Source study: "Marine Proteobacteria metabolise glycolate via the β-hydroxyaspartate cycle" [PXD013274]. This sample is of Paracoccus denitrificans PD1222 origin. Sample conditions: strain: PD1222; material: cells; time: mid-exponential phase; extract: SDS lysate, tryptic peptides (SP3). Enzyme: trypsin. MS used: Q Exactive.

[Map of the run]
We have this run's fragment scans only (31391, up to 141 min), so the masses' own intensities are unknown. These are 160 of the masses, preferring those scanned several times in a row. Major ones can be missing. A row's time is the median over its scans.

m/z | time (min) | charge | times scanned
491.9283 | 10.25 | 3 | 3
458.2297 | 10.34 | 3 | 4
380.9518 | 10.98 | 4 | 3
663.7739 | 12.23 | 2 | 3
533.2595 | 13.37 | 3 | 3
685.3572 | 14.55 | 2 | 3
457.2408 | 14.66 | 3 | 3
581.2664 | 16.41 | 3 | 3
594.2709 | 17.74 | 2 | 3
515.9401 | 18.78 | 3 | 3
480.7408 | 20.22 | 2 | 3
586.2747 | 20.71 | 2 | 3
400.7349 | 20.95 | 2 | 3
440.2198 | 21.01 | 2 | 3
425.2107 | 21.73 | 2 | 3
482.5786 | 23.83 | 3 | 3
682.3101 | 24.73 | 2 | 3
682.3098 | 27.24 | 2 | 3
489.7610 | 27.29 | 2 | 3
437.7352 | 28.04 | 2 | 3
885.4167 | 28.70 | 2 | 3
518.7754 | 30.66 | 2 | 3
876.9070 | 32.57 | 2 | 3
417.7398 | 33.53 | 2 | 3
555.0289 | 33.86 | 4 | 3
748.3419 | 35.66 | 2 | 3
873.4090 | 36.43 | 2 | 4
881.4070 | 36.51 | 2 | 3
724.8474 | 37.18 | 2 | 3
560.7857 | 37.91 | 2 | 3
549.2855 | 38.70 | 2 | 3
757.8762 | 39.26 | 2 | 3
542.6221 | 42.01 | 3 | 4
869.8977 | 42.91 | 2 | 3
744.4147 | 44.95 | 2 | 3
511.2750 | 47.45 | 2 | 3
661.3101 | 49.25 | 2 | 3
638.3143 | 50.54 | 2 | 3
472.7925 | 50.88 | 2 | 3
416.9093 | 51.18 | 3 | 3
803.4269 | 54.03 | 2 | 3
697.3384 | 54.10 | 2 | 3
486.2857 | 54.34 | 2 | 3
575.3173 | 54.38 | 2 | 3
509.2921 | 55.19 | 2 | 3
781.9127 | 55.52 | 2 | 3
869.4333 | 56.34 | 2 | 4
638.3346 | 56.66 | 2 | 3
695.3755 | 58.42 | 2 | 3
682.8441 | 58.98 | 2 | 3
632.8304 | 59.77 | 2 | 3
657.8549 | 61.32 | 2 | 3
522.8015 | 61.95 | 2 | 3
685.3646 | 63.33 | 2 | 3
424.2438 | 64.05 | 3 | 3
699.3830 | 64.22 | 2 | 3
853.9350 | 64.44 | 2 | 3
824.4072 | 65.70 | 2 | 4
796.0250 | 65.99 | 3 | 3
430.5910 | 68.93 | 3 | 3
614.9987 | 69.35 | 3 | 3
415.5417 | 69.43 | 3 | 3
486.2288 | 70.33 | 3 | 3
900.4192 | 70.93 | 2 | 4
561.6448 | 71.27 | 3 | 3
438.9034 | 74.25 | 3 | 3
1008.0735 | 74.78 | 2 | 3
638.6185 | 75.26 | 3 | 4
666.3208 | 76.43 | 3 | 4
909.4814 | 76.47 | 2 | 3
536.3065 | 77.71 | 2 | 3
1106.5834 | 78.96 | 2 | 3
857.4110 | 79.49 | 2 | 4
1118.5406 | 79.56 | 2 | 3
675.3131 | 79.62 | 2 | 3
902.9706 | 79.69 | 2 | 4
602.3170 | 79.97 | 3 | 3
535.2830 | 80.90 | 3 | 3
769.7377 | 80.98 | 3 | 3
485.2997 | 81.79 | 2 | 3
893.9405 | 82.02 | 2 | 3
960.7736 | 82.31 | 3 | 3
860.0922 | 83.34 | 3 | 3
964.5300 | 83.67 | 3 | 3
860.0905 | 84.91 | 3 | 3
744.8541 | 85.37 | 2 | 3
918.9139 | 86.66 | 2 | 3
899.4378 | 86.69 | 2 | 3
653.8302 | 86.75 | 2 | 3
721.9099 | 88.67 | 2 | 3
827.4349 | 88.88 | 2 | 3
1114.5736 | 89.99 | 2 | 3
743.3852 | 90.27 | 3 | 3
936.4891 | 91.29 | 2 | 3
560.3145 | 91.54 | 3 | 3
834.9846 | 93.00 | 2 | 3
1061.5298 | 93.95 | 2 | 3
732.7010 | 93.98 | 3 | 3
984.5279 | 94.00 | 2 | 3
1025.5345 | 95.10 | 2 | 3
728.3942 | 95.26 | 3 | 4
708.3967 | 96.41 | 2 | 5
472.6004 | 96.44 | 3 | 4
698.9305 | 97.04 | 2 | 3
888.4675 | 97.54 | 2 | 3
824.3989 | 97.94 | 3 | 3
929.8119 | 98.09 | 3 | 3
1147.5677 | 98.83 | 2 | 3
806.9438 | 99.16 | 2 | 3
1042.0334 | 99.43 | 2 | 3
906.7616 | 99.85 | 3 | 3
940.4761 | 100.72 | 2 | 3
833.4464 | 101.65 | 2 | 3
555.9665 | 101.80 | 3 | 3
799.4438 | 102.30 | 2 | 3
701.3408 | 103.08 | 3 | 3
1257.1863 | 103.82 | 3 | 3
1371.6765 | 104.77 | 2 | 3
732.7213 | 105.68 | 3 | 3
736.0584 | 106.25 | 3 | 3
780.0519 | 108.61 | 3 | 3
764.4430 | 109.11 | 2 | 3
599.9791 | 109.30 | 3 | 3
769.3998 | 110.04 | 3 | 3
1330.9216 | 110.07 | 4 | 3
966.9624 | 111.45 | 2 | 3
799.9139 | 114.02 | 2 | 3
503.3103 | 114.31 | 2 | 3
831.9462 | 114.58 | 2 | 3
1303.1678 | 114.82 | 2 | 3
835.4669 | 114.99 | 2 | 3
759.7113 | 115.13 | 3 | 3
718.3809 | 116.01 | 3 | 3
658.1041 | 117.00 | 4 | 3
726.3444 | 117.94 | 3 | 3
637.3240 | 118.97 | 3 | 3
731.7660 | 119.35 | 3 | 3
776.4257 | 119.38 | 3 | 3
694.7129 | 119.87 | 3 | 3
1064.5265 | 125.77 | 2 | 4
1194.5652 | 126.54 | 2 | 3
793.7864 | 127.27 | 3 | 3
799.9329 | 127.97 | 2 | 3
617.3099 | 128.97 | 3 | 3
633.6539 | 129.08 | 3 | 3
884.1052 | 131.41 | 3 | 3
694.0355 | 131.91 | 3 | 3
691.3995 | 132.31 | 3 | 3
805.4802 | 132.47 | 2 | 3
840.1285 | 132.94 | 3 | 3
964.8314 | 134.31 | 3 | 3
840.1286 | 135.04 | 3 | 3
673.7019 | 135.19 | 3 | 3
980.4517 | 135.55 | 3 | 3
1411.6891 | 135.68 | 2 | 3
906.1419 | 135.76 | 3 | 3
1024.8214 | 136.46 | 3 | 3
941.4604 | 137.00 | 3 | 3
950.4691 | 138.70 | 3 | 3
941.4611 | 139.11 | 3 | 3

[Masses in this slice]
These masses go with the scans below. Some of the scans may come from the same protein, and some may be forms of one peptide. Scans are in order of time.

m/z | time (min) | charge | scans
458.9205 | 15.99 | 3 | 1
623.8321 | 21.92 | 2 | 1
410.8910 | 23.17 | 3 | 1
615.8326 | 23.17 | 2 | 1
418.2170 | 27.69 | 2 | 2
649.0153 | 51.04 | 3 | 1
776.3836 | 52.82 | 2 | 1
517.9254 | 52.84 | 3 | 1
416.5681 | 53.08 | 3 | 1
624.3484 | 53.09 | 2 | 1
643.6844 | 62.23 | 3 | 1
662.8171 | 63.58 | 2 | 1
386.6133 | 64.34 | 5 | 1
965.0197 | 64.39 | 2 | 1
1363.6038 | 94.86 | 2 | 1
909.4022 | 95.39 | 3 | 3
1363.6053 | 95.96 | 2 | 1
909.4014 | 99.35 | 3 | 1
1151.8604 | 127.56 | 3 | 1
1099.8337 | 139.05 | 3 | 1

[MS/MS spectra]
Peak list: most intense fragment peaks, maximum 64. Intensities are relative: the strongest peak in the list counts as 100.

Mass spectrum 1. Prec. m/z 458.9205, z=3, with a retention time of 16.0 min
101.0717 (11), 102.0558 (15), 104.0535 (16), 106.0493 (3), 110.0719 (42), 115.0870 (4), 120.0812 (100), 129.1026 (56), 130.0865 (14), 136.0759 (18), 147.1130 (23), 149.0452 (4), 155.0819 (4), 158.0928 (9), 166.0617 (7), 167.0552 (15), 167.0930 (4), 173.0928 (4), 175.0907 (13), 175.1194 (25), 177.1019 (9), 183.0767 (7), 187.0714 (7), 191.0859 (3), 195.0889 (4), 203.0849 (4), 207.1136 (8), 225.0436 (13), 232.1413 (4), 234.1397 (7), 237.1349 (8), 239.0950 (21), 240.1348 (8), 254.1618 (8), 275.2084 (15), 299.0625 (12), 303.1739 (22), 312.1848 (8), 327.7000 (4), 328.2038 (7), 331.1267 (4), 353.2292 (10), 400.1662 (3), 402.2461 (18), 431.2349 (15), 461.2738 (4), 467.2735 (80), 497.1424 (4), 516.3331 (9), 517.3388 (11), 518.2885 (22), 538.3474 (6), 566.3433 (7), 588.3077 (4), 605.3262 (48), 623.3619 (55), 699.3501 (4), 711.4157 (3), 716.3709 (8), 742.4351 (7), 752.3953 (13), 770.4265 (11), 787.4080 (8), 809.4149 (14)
Matched peaks: y1 +K = 147.1130; y2 +K = 275.2084; y4 +GE = 461.2738; y5 +G = 518.2885; y6 +S = 605.3262; y7 +F = 752.3953; y8 +G = 809.4149; b2 +RP = 254.1618; b3 +V = 353.2292; b4 +N = 467.2735; b4²⁺ = 234.1397; b5 +V = 566.3433; b6 +G = 623.3619; b6²⁺ = 312.1848; b7 +F = 770.4265; y1-H2O = 129.1026; y1-NH3 = 130.0865; b2-NH3 = 237.1349; a5 = 538.3474; a7 = 742.4351; GE internal = 187.0714; SGGE internal = 331.1267; immonium E = 102.0558; immonium F = 120.0812
What it could be:
#1 RPVNVGFSGGEKK, 99%

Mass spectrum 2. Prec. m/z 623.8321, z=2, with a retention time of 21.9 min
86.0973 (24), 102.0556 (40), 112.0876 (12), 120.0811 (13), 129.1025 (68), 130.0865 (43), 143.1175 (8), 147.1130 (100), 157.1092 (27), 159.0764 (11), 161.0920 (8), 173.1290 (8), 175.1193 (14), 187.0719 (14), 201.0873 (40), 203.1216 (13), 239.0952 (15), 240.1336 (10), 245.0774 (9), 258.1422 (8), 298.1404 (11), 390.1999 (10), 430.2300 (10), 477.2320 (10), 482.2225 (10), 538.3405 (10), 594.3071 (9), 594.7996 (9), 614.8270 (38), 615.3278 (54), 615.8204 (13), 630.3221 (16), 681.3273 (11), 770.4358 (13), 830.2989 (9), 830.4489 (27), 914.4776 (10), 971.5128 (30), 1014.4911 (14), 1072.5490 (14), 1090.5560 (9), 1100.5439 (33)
Compared with scan 1, the neutral mass is about 128.09 Da lighter. The peaks in common include scan 1's b7 and y1. Shifted by that mass: scan 1's y5 to 390.1999 (y4 here), y6 to 477.2320 (y5 here), y8 to 681.3273 (y7 here).
Matched peaks: y1 +K = 147.1130; y4 +GGE = 390.1999; y5 +S = 477.2320; y7 +GF = 681.3273; y11 = 1090.5560; b7 = 770.4358; b9 +SG = 914.4776; b10 +G = 971.5128; b11 +E = 1100.5439; y1-H2O = 129.1025; y1-NH3 = 130.0865; y2-H2O = 258.1422; y11-H2O = 1072.5490; parent-H2O²⁺ = 614.8270; parent-NH3²⁺ = 615.3278; GE-CO internal = 159.0764; GE internal = 187.0719; immonium E = 102.0556; immonium R-NH3 = 112.0876; immonium F = 120.0811
What it could be:
#1 RPVNVGFSGGEK, 99%

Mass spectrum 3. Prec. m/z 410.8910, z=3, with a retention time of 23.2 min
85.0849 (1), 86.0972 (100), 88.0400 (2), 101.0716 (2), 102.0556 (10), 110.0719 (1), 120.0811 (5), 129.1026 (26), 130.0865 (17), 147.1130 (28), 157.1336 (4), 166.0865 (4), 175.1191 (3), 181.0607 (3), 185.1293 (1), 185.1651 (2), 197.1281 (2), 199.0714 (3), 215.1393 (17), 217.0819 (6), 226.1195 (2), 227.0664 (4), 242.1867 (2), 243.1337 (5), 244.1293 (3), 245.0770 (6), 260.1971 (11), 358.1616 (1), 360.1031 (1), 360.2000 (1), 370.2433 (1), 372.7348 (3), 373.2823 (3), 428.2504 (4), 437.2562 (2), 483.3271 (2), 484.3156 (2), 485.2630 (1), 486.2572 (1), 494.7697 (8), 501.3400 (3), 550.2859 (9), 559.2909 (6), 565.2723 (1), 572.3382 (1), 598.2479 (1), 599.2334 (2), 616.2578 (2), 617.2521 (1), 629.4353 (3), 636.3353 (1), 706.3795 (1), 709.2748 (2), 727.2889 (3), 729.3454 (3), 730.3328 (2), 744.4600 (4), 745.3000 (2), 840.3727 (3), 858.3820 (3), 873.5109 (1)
Matched peaks: y1 +K = 147.1130; y2 +L = 260.1971; y3 +I = 373.2823; y4 +Q = 501.3400; y5 +K = 629.4353; y6 +D = 744.4600; y6²⁺ = 372.7348; y7 +E = 873.5109; y7²⁺ = 437.2562; y8²⁺ +D = 494.7697; y9²⁺ +E = 559.2909; b2 +LE = 243.1337; b3 +D = 358.1616; b6 +EDK = 730.3328; b7 +Q = 858.3820; y1-H2O = 129.1026; y1-NH3 = 130.0865; y2-H2O = 242.1867; y4-H2O = 483.3271; y4-NH3 = 484.3156; y7-H2O²⁺ = 428.2504; y8-NH3²⁺ = 486.2572; y9-H2O²⁺ = 550.2859; b7-H2O = 840.3727; a2 = 215.1393; ED-CO internal = 217.0819; ED-H2O internal = 227.0664; DK internal = 244.1293; ED internal = 245.0770; DED internal = 360.1031; KQI internal = 370.2433; immonium L/I = 86.0972; immonium D = 88.0400; immonium Q = 101.0716; immonium E = 102.0556
What it could be:
#1 LEDEDKQILK, 99%

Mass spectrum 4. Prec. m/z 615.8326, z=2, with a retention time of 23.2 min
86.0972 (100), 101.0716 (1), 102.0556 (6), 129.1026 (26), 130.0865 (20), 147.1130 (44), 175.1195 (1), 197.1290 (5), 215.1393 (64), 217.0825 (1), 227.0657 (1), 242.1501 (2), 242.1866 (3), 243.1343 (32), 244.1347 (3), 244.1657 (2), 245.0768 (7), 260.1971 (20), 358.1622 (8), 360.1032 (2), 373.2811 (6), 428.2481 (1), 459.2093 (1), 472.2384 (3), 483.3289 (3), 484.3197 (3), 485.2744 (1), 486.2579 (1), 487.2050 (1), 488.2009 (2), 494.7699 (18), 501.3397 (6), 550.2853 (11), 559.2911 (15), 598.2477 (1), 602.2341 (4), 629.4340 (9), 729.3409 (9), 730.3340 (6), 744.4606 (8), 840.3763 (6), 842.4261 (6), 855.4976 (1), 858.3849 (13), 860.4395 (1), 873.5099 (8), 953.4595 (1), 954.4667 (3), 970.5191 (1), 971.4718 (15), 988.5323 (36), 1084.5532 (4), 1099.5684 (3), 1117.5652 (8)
Same neutral mass as scan 3, at another charge and at about the same time. Shared peaks include that scan's y2, y3, y4, y5, y6, y7, y8²⁺ and y9²⁺.
Matched peaks: y1 +K = 147.1130; y2 +L = 260.1971; y3 +I = 373.2811; y4 +Q = 501.3397; y5 +K = 629.4340; y6 +D = 744.4606; y7 +E = 873.5099; y8 +D = 988.5323; y8²⁺ = 494.7699; y9 +E = 1117.5652; y9²⁺ = 559.2911; b2 +LE = 243.1343; b3 +D = 358.1622; b4 +E = 487.2050; b5 +D = 602.2341; b7 +KQ = 858.3849; b8 +I = 971.4718; b9 +L = 1084.5532; y1-H2O = 129.1026; y1-NH3 = 130.0865; y2-H2O = 242.1866; y4-H2O = 483.3289; y7-H2O = 855.4976; y7-H2O²⁺ = 428.2481; y8-H2O = 970.5191; y8-NH3²⁺ = 486.2579; y9-H2O = 1099.5684; y9-H2O²⁺ = 550.2853; b7-H2O = 840.3763; b8-H2O = 953.4595; a2 = 215.1393; a4 = 459.2093; ED-CO internal = 217.0825; ED-H2O internal = 227.0657; QI internal = 242.1501; ED internal = 245.0768; DED internal = 360.1032; DKQI internal = 485.2744; DEDK internal = 488.2009; immonium L/I = 86.0972; immonium Q = 101.0716; immonium E = 102.0556
What it could be:
#1 LEDEDKQILK, 99%

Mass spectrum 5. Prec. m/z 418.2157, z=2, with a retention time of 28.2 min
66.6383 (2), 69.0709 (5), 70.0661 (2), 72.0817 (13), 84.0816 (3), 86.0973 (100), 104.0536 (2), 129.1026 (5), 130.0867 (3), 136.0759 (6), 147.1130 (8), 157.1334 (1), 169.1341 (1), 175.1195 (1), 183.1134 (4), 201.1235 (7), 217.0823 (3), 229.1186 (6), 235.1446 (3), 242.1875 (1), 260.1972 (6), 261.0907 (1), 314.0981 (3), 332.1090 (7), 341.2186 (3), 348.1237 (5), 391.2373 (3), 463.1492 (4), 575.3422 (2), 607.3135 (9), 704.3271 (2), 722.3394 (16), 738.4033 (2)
Matched peaks: y1 +K = 147.1130; y2 +L = 260.1972; y3 +M = 391.2373; y5 +SE = 607.3135; y6 +D = 722.3394; b2 +ID = 229.1186; y1-H2O = 129.1026; y1-NH3 = 130.0867; y2-H2O = 242.1875; y6-H2O = 704.3271; a2 = 201.1235; SE internal = 217.0823; EM internal = 261.0907; DSE-H2O internal = 314.0981; DSE internal = 332.1090; SEM internal = 348.1237; DSEM internal = 463.1492; immonium K-NH3 = 84.0816; immonium L/I = 86.0973; immonium M = 104.0536
What it could be:
#1 IDSEMLK, 99%

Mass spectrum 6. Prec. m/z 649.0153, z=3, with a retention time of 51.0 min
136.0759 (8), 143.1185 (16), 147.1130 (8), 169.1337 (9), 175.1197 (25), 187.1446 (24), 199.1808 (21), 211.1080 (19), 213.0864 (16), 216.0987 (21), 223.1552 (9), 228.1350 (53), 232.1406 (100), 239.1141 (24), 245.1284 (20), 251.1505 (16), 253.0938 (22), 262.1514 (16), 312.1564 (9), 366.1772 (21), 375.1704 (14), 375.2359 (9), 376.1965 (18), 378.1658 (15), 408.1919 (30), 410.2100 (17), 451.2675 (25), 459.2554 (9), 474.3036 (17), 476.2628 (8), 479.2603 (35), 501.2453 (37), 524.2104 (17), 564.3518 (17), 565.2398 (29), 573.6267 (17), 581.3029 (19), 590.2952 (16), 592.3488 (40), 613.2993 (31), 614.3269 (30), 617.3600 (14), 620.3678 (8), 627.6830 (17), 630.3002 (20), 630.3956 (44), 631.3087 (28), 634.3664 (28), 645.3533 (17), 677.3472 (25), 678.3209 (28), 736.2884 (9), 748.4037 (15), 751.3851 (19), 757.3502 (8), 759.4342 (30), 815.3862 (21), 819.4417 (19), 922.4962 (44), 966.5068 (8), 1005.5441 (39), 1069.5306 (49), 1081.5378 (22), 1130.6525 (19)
Matched peaks: y1 +R = 175.1197; y2 +G = 232.1406; y5 +M(ox)AD = 565.2398; y6 +I = 678.3209; y7 +H = 815.3862; y7²⁺ = 408.1919; y11²⁺ = 613.2993; y12²⁺ +K = 677.3472; y15³⁺ +DHI = 573.6267; b4 = 479.2603; b5 +I = 592.3488; b10 = 1130.6525; b11²⁺ +H = 634.3664; y6-CH4SO = 614.3269; y7-CH4SO = 751.3851; y7-CH4SO²⁺ = 376.1965; y11-CH4SO²⁺ = 581.3029; y12-CH4SO²⁺ = 645.3533; a2 = 199.1808; a4 = 451.2675; a5 = 564.3518; parent-CH4SO³⁺ = 627.6830; PDV internal = 312.1564; LDH internal = 366.1772
What it could be:
#1 LLDHIKPDVVHIM(ox)ADGR, 99%
Another precursor seems to contribute: NTDFAMGQVSVK, charge 2, m/z 648.81; its peaks: y1 = 147.1130; b2 = 216.0987; y6 = 617.3600; y7 = 748.4037; y8 = 819.4417; y9 = 966.5068; y10 = 1081.5378

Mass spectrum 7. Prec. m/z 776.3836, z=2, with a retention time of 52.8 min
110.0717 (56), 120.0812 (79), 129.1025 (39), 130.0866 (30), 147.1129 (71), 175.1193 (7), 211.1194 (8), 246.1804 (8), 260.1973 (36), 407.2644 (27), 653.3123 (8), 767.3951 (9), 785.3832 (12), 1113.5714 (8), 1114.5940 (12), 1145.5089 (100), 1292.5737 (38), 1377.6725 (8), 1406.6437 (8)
Matched peaks: y1 +K = 147.1129; y2 +L = 260.1973; y3 +F = 407.2644; y7 = 767.3951; b7 = 785.3832; b11 = 1145.5089; b12 +F = 1292.5737; y1-H2O = 129.1025; y1-NH3 = 130.0866; b2-NH3 = 211.1194; immonium F = 120.0812
What it could be:
#1 ARGEEELSSADFLK, 90%

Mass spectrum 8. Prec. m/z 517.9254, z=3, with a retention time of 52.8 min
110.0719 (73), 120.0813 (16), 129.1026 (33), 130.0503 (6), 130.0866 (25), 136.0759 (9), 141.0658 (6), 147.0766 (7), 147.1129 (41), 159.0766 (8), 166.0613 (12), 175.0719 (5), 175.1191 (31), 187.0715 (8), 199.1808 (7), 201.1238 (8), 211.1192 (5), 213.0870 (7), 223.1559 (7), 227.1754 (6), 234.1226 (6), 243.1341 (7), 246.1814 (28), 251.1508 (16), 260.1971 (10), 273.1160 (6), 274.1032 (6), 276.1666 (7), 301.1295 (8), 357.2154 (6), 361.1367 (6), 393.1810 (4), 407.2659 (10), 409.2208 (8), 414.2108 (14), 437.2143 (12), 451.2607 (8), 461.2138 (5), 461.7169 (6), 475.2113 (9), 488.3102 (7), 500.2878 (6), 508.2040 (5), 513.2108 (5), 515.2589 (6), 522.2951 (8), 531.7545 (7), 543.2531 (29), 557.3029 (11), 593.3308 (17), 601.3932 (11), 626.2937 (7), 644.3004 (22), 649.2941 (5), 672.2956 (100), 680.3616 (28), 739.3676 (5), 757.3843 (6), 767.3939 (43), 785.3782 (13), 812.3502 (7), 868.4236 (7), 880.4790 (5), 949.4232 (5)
Same neutral mass as scan 7, in a different charge state and at about the same time. Recurring here: that scan's b7, y1, y2, y3 and y7.
Matched peaks: y1 +K = 147.1129; y2 +L = 260.1971; y3 +F = 407.2659; y4 +D = 522.2951; y5 +A = 593.3308; y6 +S = 680.3616; y7 +S = 767.3939; y8 +L = 880.4790; b4 = 414.2108; b5 +E = 543.2531; b6 +E = 672.2956; b7 +L = 785.3782; y1-H2O = 129.1026; y1-NH3 = 130.0866; b2-NH3 = 211.1192; a5 = 515.2589; a6 = 644.3004; a7 = 757.3843; SA-H2O internal = 141.0658; SS-CO internal = 147.0766; SA internal = 159.0766; SS internal = 175.0719; LS internal = 201.1238; EL internal = 243.1341; SAD internal = 274.1032; SSAD internal = 361.1367; immonium F = 120.0813
What it could be:
#1 ARGEEELSSADFLK, 99%
Another precursor seems to contribute: ADIHPDYHLIEVK, charge 3, m/z 517.27; its peaks: b2 = 187.0715; y2 = 246.1814; b4 = 437.2143; y4 = 488.3102; y5 = 601.3932; b6 = 649.2941; b8 = 949.4232

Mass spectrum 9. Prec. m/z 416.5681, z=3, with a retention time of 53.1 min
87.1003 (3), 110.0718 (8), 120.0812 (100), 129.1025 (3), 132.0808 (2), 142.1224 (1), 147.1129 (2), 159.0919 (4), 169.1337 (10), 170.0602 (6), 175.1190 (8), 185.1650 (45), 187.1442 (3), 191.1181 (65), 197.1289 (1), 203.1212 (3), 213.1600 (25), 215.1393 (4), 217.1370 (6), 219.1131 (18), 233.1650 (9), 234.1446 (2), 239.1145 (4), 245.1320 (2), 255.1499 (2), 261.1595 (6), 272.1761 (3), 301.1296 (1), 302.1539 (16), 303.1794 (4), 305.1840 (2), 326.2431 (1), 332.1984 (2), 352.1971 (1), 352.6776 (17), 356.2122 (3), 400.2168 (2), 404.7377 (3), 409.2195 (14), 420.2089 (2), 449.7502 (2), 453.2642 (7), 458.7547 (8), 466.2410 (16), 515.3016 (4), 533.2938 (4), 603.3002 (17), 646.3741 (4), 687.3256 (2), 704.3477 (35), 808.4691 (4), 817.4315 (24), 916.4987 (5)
Matched peaks: y1 +R = 175.1190; y2 +Q = 303.1794; y3 +Y = 466.2410; y4 +H = 603.3002; y4²⁺ = 302.1539; y5 +T = 704.3477; y5²⁺ = 352.6776; y6 +I = 817.4315; y6²⁺ = 409.2195; y7 +V = 916.4987; y7²⁺ = 458.7547; y8²⁺ +L = 515.3016; b2 +AF = 219.1131; b3 +L = 332.1984; y5-NH3 = 687.3256; y6-H2O²⁺ = 400.2168; y7-H2O²⁺ = 449.7502; a2 = 191.1181; LV-CO internal = 185.1650; IT-CO internal = 187.1442; IT-H2O internal = 197.1289; LV internal = 213.1600; IT internal = 215.1393; FL-CO internal = 233.1650; TH internal = 239.1145; FL internal = 261.1595; HY internal = 301.1296; LVI internal = 326.2431; ITH internal = 352.1971; immonium H = 110.0718; immonium F = 120.0812
What it could be:
#1 AFLVITHYQR, 99%
Another precursor seems to contribute: WLIDASK, charge 2, m/z 416.73; its peaks: y1 = 147.1129; y2 = 234.1446; y3 = 305.1840; y4 = 420.2089; y5 = 533.2938; y6 = 646.3741

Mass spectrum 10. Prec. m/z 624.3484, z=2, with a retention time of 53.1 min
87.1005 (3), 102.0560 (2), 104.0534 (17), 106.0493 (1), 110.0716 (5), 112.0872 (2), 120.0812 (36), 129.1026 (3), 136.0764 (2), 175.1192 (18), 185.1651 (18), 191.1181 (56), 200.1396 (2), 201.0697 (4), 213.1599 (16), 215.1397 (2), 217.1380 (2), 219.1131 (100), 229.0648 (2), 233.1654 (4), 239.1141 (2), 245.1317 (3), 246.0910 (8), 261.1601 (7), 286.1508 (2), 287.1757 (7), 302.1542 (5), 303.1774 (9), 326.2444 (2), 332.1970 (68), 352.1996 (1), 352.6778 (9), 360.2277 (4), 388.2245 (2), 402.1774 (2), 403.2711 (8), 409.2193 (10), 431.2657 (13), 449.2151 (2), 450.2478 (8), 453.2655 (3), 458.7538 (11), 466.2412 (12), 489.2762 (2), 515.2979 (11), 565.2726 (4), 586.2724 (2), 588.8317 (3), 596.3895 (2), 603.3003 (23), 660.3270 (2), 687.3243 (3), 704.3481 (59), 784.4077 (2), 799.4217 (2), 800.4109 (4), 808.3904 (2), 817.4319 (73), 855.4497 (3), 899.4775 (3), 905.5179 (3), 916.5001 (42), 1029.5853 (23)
Same neutral mass as scan 9, at another charge and at about the same time. The peaks in common include scan 9's y4, y5, y5²⁺, y6, y6²⁺, y7, y7²⁺ and y8²⁺.
Matched peaks: y1 +R = 175.1192; y2 +Q = 303.1774; y3 +Y = 466.2412; y4 +H = 603.3003; y5 +T = 704.3481; y5²⁺ = 352.6778; y6 +I = 817.4319; y6²⁺ = 409.2193; y7 +V = 916.5001; y7²⁺ = 458.7538; y8 +L = 1029.5853; y8²⁺ = 515.2979; y9²⁺ +F = 588.8317; b2 +AF = 219.1131; b3 +L = 332.1970; b4 +V = 431.2657; y2-NH3 = 286.1508; y3-NH3 = 449.2151; y4-NH3 = 586.2724; y5-NH3 = 687.3243; y6-H2O = 799.4217; y6-NH3 = 800.4109; y7-NH3 = 899.4775; a2 = 191.1181; a4 = 403.2711; LV-CO internal = 185.1651; LV internal = 213.1599; IT internal = 215.1397; FL-CO internal = 233.1654; TH internal = 239.1141; FL internal = 261.1601; LVI internal = 326.2444; ITH internal = 352.1996; FLV internal = 360.2277; THY internal = 402.1774; immonium H = 110.0716; immonium R-NH3 = 112.0872; immonium F = 120.0812; immonium Y = 136.0764
What it could be:
#1 AFLVITHYQR, 99%

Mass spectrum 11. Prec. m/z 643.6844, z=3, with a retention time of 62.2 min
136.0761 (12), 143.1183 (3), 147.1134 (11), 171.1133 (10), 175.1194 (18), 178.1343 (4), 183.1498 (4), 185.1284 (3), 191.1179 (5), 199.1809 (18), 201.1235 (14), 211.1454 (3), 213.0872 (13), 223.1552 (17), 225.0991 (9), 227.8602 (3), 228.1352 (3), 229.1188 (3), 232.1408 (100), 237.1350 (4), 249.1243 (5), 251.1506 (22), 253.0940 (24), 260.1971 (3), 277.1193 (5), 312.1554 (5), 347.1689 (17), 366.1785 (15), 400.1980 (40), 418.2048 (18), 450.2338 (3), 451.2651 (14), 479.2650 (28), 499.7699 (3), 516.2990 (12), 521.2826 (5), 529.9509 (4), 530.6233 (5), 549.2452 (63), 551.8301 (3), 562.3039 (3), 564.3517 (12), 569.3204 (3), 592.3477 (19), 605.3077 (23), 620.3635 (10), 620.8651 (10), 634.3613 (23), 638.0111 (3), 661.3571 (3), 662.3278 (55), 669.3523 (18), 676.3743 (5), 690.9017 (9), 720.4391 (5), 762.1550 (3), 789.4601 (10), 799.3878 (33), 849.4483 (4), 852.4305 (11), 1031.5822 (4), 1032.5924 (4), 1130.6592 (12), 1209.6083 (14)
Relative to scan 6, this peptide measures about 15.99 Da lighter. Recurring here: scan 6's b4, b5, b10, b11²⁺, y1 and y2. Shifted by that mass, divided by the ion's charge: scan 6's y5 to 549.2452, y6 to 662.3278, y7 to 799.3878, y7²⁺ to 400.1980, y11²⁺ to 605.3077.
Matched peaks: y1 +R = 175.1194; y2 +G = 232.1408; y3 +D = 347.1689; y4 +A = 418.2048; y5 +M = 549.2452; y6 +I = 662.3278; y7 +H = 799.3878; y7²⁺ = 400.1980; y11 = 1209.6083; y11²⁺ = 605.3077; y12²⁺ +K = 669.3523; y14³⁺ +HI = 529.9509; b4 = 479.2650; b5 +I = 592.3477; b6 +K = 720.4391; b9 +PDV = 1031.5822; b9²⁺ = 516.2990; b10 +V = 1130.6592; b11²⁺ +H = 634.3613; b12²⁺ +I = 690.9017; b15²⁺ +MAD = 849.4483; a2 = 199.1809; a4 = 451.2651; a5 = 564.3517; parent-NH3³⁺ = 638.0111; LD-CO internal = 201.1235; PD internal = 213.0872; HI-CO internal = 223.1552; DH-CO internal = 225.0991; LD internal = 229.1188; VH internal = 237.1350; HI internal = 251.1506; DH internal = 253.0940; PDV internal = 312.1554; LDH internal = 366.1785; b9 M+1 = 1032.5924
What it could be:
#1 LLDHIKPDVVHIMADGR, 99%

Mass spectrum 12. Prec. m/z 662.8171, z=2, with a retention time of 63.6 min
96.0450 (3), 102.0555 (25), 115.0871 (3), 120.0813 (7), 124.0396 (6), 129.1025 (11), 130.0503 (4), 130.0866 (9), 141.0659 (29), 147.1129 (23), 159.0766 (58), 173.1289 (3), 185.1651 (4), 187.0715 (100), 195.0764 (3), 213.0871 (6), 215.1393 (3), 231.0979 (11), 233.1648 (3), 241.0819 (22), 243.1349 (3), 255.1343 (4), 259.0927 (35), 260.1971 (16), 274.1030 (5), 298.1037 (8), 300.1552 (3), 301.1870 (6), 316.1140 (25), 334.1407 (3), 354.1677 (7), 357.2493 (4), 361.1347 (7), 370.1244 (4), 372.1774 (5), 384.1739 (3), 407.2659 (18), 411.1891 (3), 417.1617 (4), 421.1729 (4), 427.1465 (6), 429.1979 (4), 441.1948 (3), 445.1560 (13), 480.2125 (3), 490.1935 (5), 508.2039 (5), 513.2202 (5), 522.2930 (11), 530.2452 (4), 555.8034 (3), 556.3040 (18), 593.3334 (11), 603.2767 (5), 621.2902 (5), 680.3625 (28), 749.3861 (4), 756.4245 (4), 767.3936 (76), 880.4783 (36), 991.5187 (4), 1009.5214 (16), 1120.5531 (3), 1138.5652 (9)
Against scan 7, the neutral mass is about 227.13 Da lighter. The peaks in common include that scan's y1, y2, y3 and y7.
Matched peaks: y1 +K = 147.1129; y2 +L = 260.1971; y3 +F = 407.2659; y4 +D = 522.2930; y5 +A = 593.3334; y6 +S = 680.3625; y7 +S = 767.3936; y8 +L = 880.4783; y9 +E = 1009.5214; y10 +E = 1138.5652; b2 +GE = 187.0715; b3 +E = 316.1140; b4 +E = 445.1560; y1-H2O = 129.1025; y1-NH3 = 130.0866; y7-H2O = 749.3861; y9-H2O = 991.5187; y10-H2O = 1120.5531; b3-H2O = 298.1037; b4-H2O = 427.1465; a2 = 159.0766; a4 = 417.1617; EL-CO internal = 215.1393; EE-CO internal = 231.0979; EE-H2O internal = 241.0819; EL internal = 243.1349; EE internal = 259.0927; SAD internal = 274.1030; ADF internal = 334.1407; EEL-H2O internal = 354.1677; SSAD internal = 361.1347; EEL internal = 372.1774; SADF internal = 421.1729; immonium E = 102.0555; immonium F = 120.0813
What it could be:
#1 GEEELSSADFLK, 99%

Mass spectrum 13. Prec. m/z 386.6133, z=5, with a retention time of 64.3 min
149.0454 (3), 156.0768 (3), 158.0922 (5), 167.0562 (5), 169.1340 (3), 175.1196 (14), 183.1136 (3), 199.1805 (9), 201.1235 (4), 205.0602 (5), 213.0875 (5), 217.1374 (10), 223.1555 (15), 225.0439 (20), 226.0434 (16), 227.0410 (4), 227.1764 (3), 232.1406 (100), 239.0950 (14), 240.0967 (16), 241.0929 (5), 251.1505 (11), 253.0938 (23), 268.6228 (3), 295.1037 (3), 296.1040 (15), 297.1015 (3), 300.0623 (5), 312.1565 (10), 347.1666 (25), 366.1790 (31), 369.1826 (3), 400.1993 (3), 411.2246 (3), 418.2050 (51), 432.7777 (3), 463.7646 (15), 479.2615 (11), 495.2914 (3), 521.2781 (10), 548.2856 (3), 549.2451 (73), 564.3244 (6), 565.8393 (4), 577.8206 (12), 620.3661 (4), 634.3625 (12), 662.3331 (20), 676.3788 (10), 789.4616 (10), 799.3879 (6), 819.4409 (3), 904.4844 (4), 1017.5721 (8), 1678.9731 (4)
The same neutral mass as scan 11, in a different charge state, but 2 min later. The peaks in common include that scan's y1, y2, y3, y4, y5, y6, y7 and y7²⁺.
Matched peaks: y1 +R = 175.1196; y2 +G = 232.1406; y3 +D = 347.1666; y4 +A = 418.2050; y5 +M = 549.2451; y6 +I = 662.3331; y7 +H = 799.3879; y7²⁺ = 400.1993; b2 +LL = 227.1764; b4 +DH = 479.2615; b10²⁺ = 565.8393; b11²⁺ +H = 634.3625; y1-NH3 = 158.0922; a2 = 199.1805; PD internal = 213.0875; HI-CO internal = 223.1555; HI internal = 251.1505; DH internal = 253.0938; PDV internal = 312.1565; LDH internal = 366.1790; PDVV internal = 411.2246; PDVVH internal = 548.2856
What it could be:
#1 LLDHIKPDVVHIMADGR, 99%

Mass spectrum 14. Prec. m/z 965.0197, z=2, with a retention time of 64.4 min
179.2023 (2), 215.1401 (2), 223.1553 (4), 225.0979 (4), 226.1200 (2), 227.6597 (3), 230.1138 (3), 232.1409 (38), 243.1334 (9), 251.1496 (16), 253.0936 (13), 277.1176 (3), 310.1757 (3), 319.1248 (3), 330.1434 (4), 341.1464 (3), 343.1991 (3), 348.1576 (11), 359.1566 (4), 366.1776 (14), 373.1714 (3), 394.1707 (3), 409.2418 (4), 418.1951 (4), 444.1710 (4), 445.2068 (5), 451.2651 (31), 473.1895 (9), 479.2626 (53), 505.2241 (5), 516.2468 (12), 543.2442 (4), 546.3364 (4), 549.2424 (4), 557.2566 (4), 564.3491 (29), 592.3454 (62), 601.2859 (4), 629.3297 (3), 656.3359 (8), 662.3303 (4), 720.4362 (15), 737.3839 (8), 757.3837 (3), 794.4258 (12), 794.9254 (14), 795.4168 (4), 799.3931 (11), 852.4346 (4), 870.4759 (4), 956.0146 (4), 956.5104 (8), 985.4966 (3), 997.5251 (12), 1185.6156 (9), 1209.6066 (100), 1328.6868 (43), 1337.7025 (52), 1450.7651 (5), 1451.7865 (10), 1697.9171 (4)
Same neutral mass as scan 13, at another charge and at about the same time. The peaks in common include that scan's b4, y2, y5, y6 and y7.
Matched peaks: y2 +GR = 232.1409; y5 +MAD = 549.2424; y6 +I = 662.3303; y7 +H = 799.3931; y9 +VV = 997.5251; y11 +PD = 1209.6066; y12 +K = 1337.7025; y14²⁺ +HI = 794.4258; b4 = 479.2626; b5 +I = 592.3454; b6 +K = 720.4362; b15 = 1697.9171; y3-NH3 = 330.1434; a4 = 451.2651; a5 = 564.3491; parent-H2O²⁺ = 956.0146; parent-NH3²⁺ = 956.5104; HI-CO internal = 223.1553; DH-CO internal = 225.0979; HI internal = 251.1496; DH internal = 253.0936; LDH internal = 366.1776; y14²⁺ M+1 = 794.9254
What it could be:
#1 LLDHIKPDVVHIMADGR, 99%

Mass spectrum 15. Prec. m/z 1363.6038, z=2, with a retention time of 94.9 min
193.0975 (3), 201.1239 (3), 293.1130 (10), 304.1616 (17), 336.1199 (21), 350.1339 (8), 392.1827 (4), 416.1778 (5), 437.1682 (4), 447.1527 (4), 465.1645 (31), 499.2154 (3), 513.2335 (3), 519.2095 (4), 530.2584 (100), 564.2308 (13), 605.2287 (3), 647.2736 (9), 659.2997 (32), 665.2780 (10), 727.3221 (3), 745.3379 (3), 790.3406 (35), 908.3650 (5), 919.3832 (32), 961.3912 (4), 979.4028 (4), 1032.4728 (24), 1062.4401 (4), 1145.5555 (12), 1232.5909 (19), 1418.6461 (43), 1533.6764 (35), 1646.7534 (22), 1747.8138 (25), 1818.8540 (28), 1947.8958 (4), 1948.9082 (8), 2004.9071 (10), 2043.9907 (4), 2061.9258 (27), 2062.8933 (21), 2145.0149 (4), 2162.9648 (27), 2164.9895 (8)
Matched peaks: y2 +ER = 304.1616; y4 +PE = 530.2584; y5 +E = 659.2997; y6 +M = 790.3406; y7 +E = 919.3832; y8 +L = 1032.4728; y9 +L = 1145.5555; y10 +S = 1232.5909; y12 +GE = 1418.6461; y13 +D = 1533.6764; y14 +L = 1646.7534; y15 +T = 1747.8138; y16 +A = 1818.8540; y17 +E = 1947.8958; y18 +G = 2004.9071; y19 +G = 2061.9258; y20 +T = 2162.9648; b3 +DGY = 336.1199; b4 +E = 465.1645; b5 +V = 564.2308; b6 +T = 665.2780; b9 +GGE = 908.3650; b10 +A = 979.4028; y3-NH3 = 416.1778; y4-NH3 = 513.2335; b4-H2O = 447.1527; b6-H2O = 647.2736; b10-H2O = 961.3912; b11-H2O = 1062.4401; a4 = 437.1682; VT internal = 201.1239; YE internal = 293.1130; GYE internal = 350.1339; YEV internal = 392.1827; y17 M+1 = 1948.9082
What it could be:
#1 DGYEVTGGEATLDGESLLEMEPEER, 99%

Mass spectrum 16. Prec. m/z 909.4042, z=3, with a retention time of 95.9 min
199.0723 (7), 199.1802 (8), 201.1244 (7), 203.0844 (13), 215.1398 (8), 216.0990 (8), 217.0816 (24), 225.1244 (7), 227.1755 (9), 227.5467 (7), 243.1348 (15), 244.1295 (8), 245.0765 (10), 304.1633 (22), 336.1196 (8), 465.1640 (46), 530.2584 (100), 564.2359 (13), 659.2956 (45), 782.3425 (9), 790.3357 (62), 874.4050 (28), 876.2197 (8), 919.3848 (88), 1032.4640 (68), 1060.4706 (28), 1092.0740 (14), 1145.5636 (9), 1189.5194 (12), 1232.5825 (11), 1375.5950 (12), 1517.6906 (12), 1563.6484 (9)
The same neutral mass as scan 15, at another charge. The peaks in common include scan 15's y2, y4, y5, y6, y7, y8, y9 and y10.
Matched peaks: y2 +ER = 304.1633; y4 +PE = 530.2584; y5 +E = 659.2956; y6 +M = 790.3357; y7 +E = 919.3848; y8 +L = 1032.4640; y9 +L = 1145.5636; y10 +S = 1232.5825; y15²⁺ = 874.4050; b3 +DGY = 336.1196; b4 +E = 465.1640; b5 +V = 564.2359; b16-H2O = 1563.6484; ES-H2O internal = 199.0723; LL-CO internal = 199.1802; VT internal = 201.1244; TL internal = 215.1398; TGG internal = 216.0990; ES internal = 217.0816; LE-H2O internal = 225.1244; LL internal = 227.1755; LE internal = 243.1348
What it could be:
#1 DGYEVTGGEATLDGESLLEMEPEER, 99%

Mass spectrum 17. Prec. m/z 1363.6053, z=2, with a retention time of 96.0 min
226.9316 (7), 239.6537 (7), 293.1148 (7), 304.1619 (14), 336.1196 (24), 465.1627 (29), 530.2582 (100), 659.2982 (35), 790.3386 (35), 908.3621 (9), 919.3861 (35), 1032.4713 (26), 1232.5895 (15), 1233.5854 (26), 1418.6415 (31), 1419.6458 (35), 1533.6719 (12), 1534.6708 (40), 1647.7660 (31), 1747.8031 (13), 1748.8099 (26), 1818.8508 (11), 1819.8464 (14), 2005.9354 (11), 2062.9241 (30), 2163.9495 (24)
The same precursor as scan 15. The peaks in common include that scan's y6, y7, y8, y10, y12, y13, y15 and y16.
Matched peaks: y2 +ER = 304.1619; y4 +PE = 530.2582; y5 +E = 659.2982; y6 +M = 790.3386; y7 +E = 919.3861; y8 +L = 1032.4713; y10 +SL = 1232.5895; y12 +GE = 1418.6415; y13 +D = 1533.6719; y15 +TL = 1747.8031; y16 +A = 1818.8508; b3 +DGY = 336.1196; b4 +E = 465.1627; b9 = 908.3621; YE internal = 293.1148; y12 M+1 = 1419.6458; y15 M+1 = 1748.8099; y16 M+1 = 1819.8464
What it could be:
#1 DGYEVTGGEATLDGESLLEMEPEER, 99%

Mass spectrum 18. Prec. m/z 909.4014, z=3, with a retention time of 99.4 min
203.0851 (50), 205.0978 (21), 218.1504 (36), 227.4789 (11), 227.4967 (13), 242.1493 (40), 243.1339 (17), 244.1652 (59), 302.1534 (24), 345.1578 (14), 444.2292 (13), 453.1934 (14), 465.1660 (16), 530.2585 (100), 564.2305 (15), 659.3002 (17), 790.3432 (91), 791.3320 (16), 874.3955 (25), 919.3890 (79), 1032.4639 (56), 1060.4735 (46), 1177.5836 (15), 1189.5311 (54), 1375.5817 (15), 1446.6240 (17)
The same precursor as scan 16, but 3 min later. Recurring here: that scan's b4, b5, y4, y5, y6, y7, y8 and y15²⁺.
Matched peaks: y4 = 530.2585; y5 +E = 659.3002; y6 +M = 790.3432; y7 +E = 919.3890; y8 +L = 1032.4639; y15²⁺ = 874.3955; b4 = 465.1660; b5 +V = 564.2305; LE internal = 243.1339
What it could be:
#1 DGYEVTGGEATLDGESLLEMEPEER, 90%

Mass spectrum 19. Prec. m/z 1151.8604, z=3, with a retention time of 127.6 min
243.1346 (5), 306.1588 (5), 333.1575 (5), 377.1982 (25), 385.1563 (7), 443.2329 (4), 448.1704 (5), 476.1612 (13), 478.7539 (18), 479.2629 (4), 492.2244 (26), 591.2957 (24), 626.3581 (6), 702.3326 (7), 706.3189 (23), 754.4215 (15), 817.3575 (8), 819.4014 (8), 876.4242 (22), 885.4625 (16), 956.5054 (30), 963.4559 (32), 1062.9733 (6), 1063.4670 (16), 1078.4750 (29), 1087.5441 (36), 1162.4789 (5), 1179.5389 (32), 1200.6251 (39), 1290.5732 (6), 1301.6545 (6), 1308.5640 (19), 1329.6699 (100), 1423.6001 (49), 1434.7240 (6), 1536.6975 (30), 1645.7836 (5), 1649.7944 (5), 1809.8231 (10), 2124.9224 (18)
Matched peaks: y2 +MR = 306.1588; y3 +A = 377.1982; y4 +D = 492.2244; y5 +V = 591.2957; y6 +D = 706.3189; y7 +L = 819.4014; y8 +G = 876.4242; y9 +S = 963.4559; y10 +D = 1078.4750; y11 +T = 1179.5389; y12 +E = 1308.5640; y13 +D = 1423.6001; y14 +L = 1536.6975; y15 +I = 1649.7944; y16 +C(cam) = 1809.8231; y19 +PSM = 2124.9224; y19²⁺ = 1062.9733; b5 = 626.3581; b6 +Q = 754.4215; b7 +M = 885.4625; b7²⁺ = 443.2329; b8 +A = 956.5054; b8²⁺ = 478.7539; b9 +M = 1087.5441; b10 +L = 1200.6251; b11 +E = 1329.6699; y12-H2O = 1290.5732; EI internal = 243.1346; PSMC(cam) internal = 476.1612; PSMC(cam)IL internal = 702.3326
What it could be:
#1 RNEILQMAMLEPSMC(cam)ILDETDSGLDVDAMR, 90%

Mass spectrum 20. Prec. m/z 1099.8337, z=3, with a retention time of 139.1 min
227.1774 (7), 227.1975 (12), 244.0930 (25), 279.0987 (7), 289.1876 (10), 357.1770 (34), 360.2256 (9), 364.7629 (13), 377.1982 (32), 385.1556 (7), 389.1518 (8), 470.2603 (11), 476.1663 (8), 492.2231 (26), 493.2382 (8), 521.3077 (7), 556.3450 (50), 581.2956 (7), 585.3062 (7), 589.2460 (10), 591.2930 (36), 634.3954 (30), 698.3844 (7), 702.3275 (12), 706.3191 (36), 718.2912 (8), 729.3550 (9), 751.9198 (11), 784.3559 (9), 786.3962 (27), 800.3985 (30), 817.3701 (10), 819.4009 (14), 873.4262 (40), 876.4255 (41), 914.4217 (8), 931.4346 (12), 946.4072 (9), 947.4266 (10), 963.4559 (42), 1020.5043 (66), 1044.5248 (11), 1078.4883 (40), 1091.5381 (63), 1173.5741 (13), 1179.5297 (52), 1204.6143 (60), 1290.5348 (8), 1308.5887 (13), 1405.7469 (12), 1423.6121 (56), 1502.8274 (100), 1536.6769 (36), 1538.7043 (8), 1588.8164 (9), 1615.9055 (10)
Relative to scan 19, the neutral mass is about 156.08 Da lighter. The peaks in common include that scan's y7, y8, y9, y10, y11, y12, y13 and y14. Moved by the same mass: that scan's b10 to 1044.5248 (b9 here), b11 to 1173.5741 (b10 here).
Matched peaks: y3 +AMR = 377.1982; y4 +D = 492.2231; y5 +V = 591.2930; y6 +D = 706.3191; y7 +L = 819.4009; y8 +G = 876.4255; y9 +S = 963.4559; y10 +D = 1078.4883; y11 +T = 1179.5297; y12 +E = 1308.5887; y13 +D = 1423.6121; y14 +L = 1536.6769; b2 +NE = 244.0930; b3 +I = 357.1770; b4 +L = 470.2603; b6 +QM = 729.3550; b7 +A = 800.3985; b8 +M = 931.4346; b9 +L = 1044.5248; b10 +E = 1173.5741; b5-NH3 = 581.2956; b8-NH3 = 914.4217; IL internal = 227.1774; PSMC(cam) internal = 476.1663; PSMC(cam)I internal = 589.2460; PSMC(cam)IL internal = 702.3275
What it could be:
#1 NEILQMAMLEPSMC(cam)ILDETDSGLDVDAMR, 99%
Another precursor seems to contribute: IALDGKPC(cam)ASIADYLTGM(ox)TVLAFSDDPVAAAK, charge 3, m/z 1099.89; its peaks: y3 = 289.1876; y4 = 360.2256; y6 = 556.3450; y8 = 786.3962; y9 = 873.4262; y10 = 1020.5043; y11 = 1091.5381; y12 = 1204.6143

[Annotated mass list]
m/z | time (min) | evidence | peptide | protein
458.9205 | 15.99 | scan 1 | RPVNVGFSGGEKK | FeS assembly ATPase SufC (A1B938)
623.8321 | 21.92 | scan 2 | RPVNVGFSGGEK | FeS assembly ATPase SufC (A1B938)
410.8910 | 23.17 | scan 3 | LEDEDKQILK | FeS assembly ATPase SufC (A1B938)
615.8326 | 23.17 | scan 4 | LEDEDKQILK | FeS assembly ATPase SufC (A1B938)
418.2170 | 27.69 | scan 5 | IDSEMLK | FeS assembly ATPase SufC (A1B938)
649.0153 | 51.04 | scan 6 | LLDHIKPDVVHIM(ox)ADGR | FeS assembly ATPase SufC (A1B938)
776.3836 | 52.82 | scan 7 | ARGEEELSSADFLK | FeS assembly ATPase SufC (A1B938)
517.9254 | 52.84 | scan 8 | ARGEEELSSADFLK | FeS assembly ATPase SufC (A1B938)
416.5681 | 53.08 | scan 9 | AFLVITHYQR | FeS assembly ATPase SufC (A1B938)
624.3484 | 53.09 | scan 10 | AFLVITHYQR | FeS assembly ATPase SufC (A1B938)
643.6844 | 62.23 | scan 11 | LLDHIKPDVVHIMADGR | FeS assembly ATPase SufC (A1B938)
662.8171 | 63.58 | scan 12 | GEEELSSADFLK | FeS assembly ATPase SufC (A1B938)
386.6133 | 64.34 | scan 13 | LLDHIKPDVVHIMADGR | FeS assembly ATPase SufC (A1B938)
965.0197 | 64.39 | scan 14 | LLDHIKPDVVHIMADGR | FeS assembly ATPase SufC (A1B938)
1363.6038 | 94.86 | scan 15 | DGYEVTGGEATLDGESLLEMEPEER | FeS assembly ATPase SufC (A1B938)
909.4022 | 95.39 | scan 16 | DGYEVTGGEATLDGESLLEMEPEER | FeS assembly ATPase SufC (A1B938)
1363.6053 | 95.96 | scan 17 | DGYEVTGGEATLDGESLLEMEPEER | FeS assembly ATPase SufC (A1B938)
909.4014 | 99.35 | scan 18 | DGYEVTGGEATLDGESLLEMEPEER | FeS assembly ATPase SufC (A1B938)
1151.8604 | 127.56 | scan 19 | RNEILQMAMLEPSMC(cam)ILDETDSGLDVDAMR | FeS assembly ATPase SufC (A1B938)
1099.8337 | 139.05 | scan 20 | NEILQMAMLEPSMC(cam)ILDETDSGLDVDAMR | FeS assembly ATPase SufC (A1B938)

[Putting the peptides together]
- Scans 1, 2, 3, 4, 5, 6, 7, 8, 9, 10, 11, 12, 13, 14, 15, 16, 17, 18, 19 and 20: 11 peptides of FeS assembly ATPase SufC (Pden_3966, A1B938). These scans cover residues 11-20, 53-77, 111-124, 135-184 and 199-225 of its 251 residues.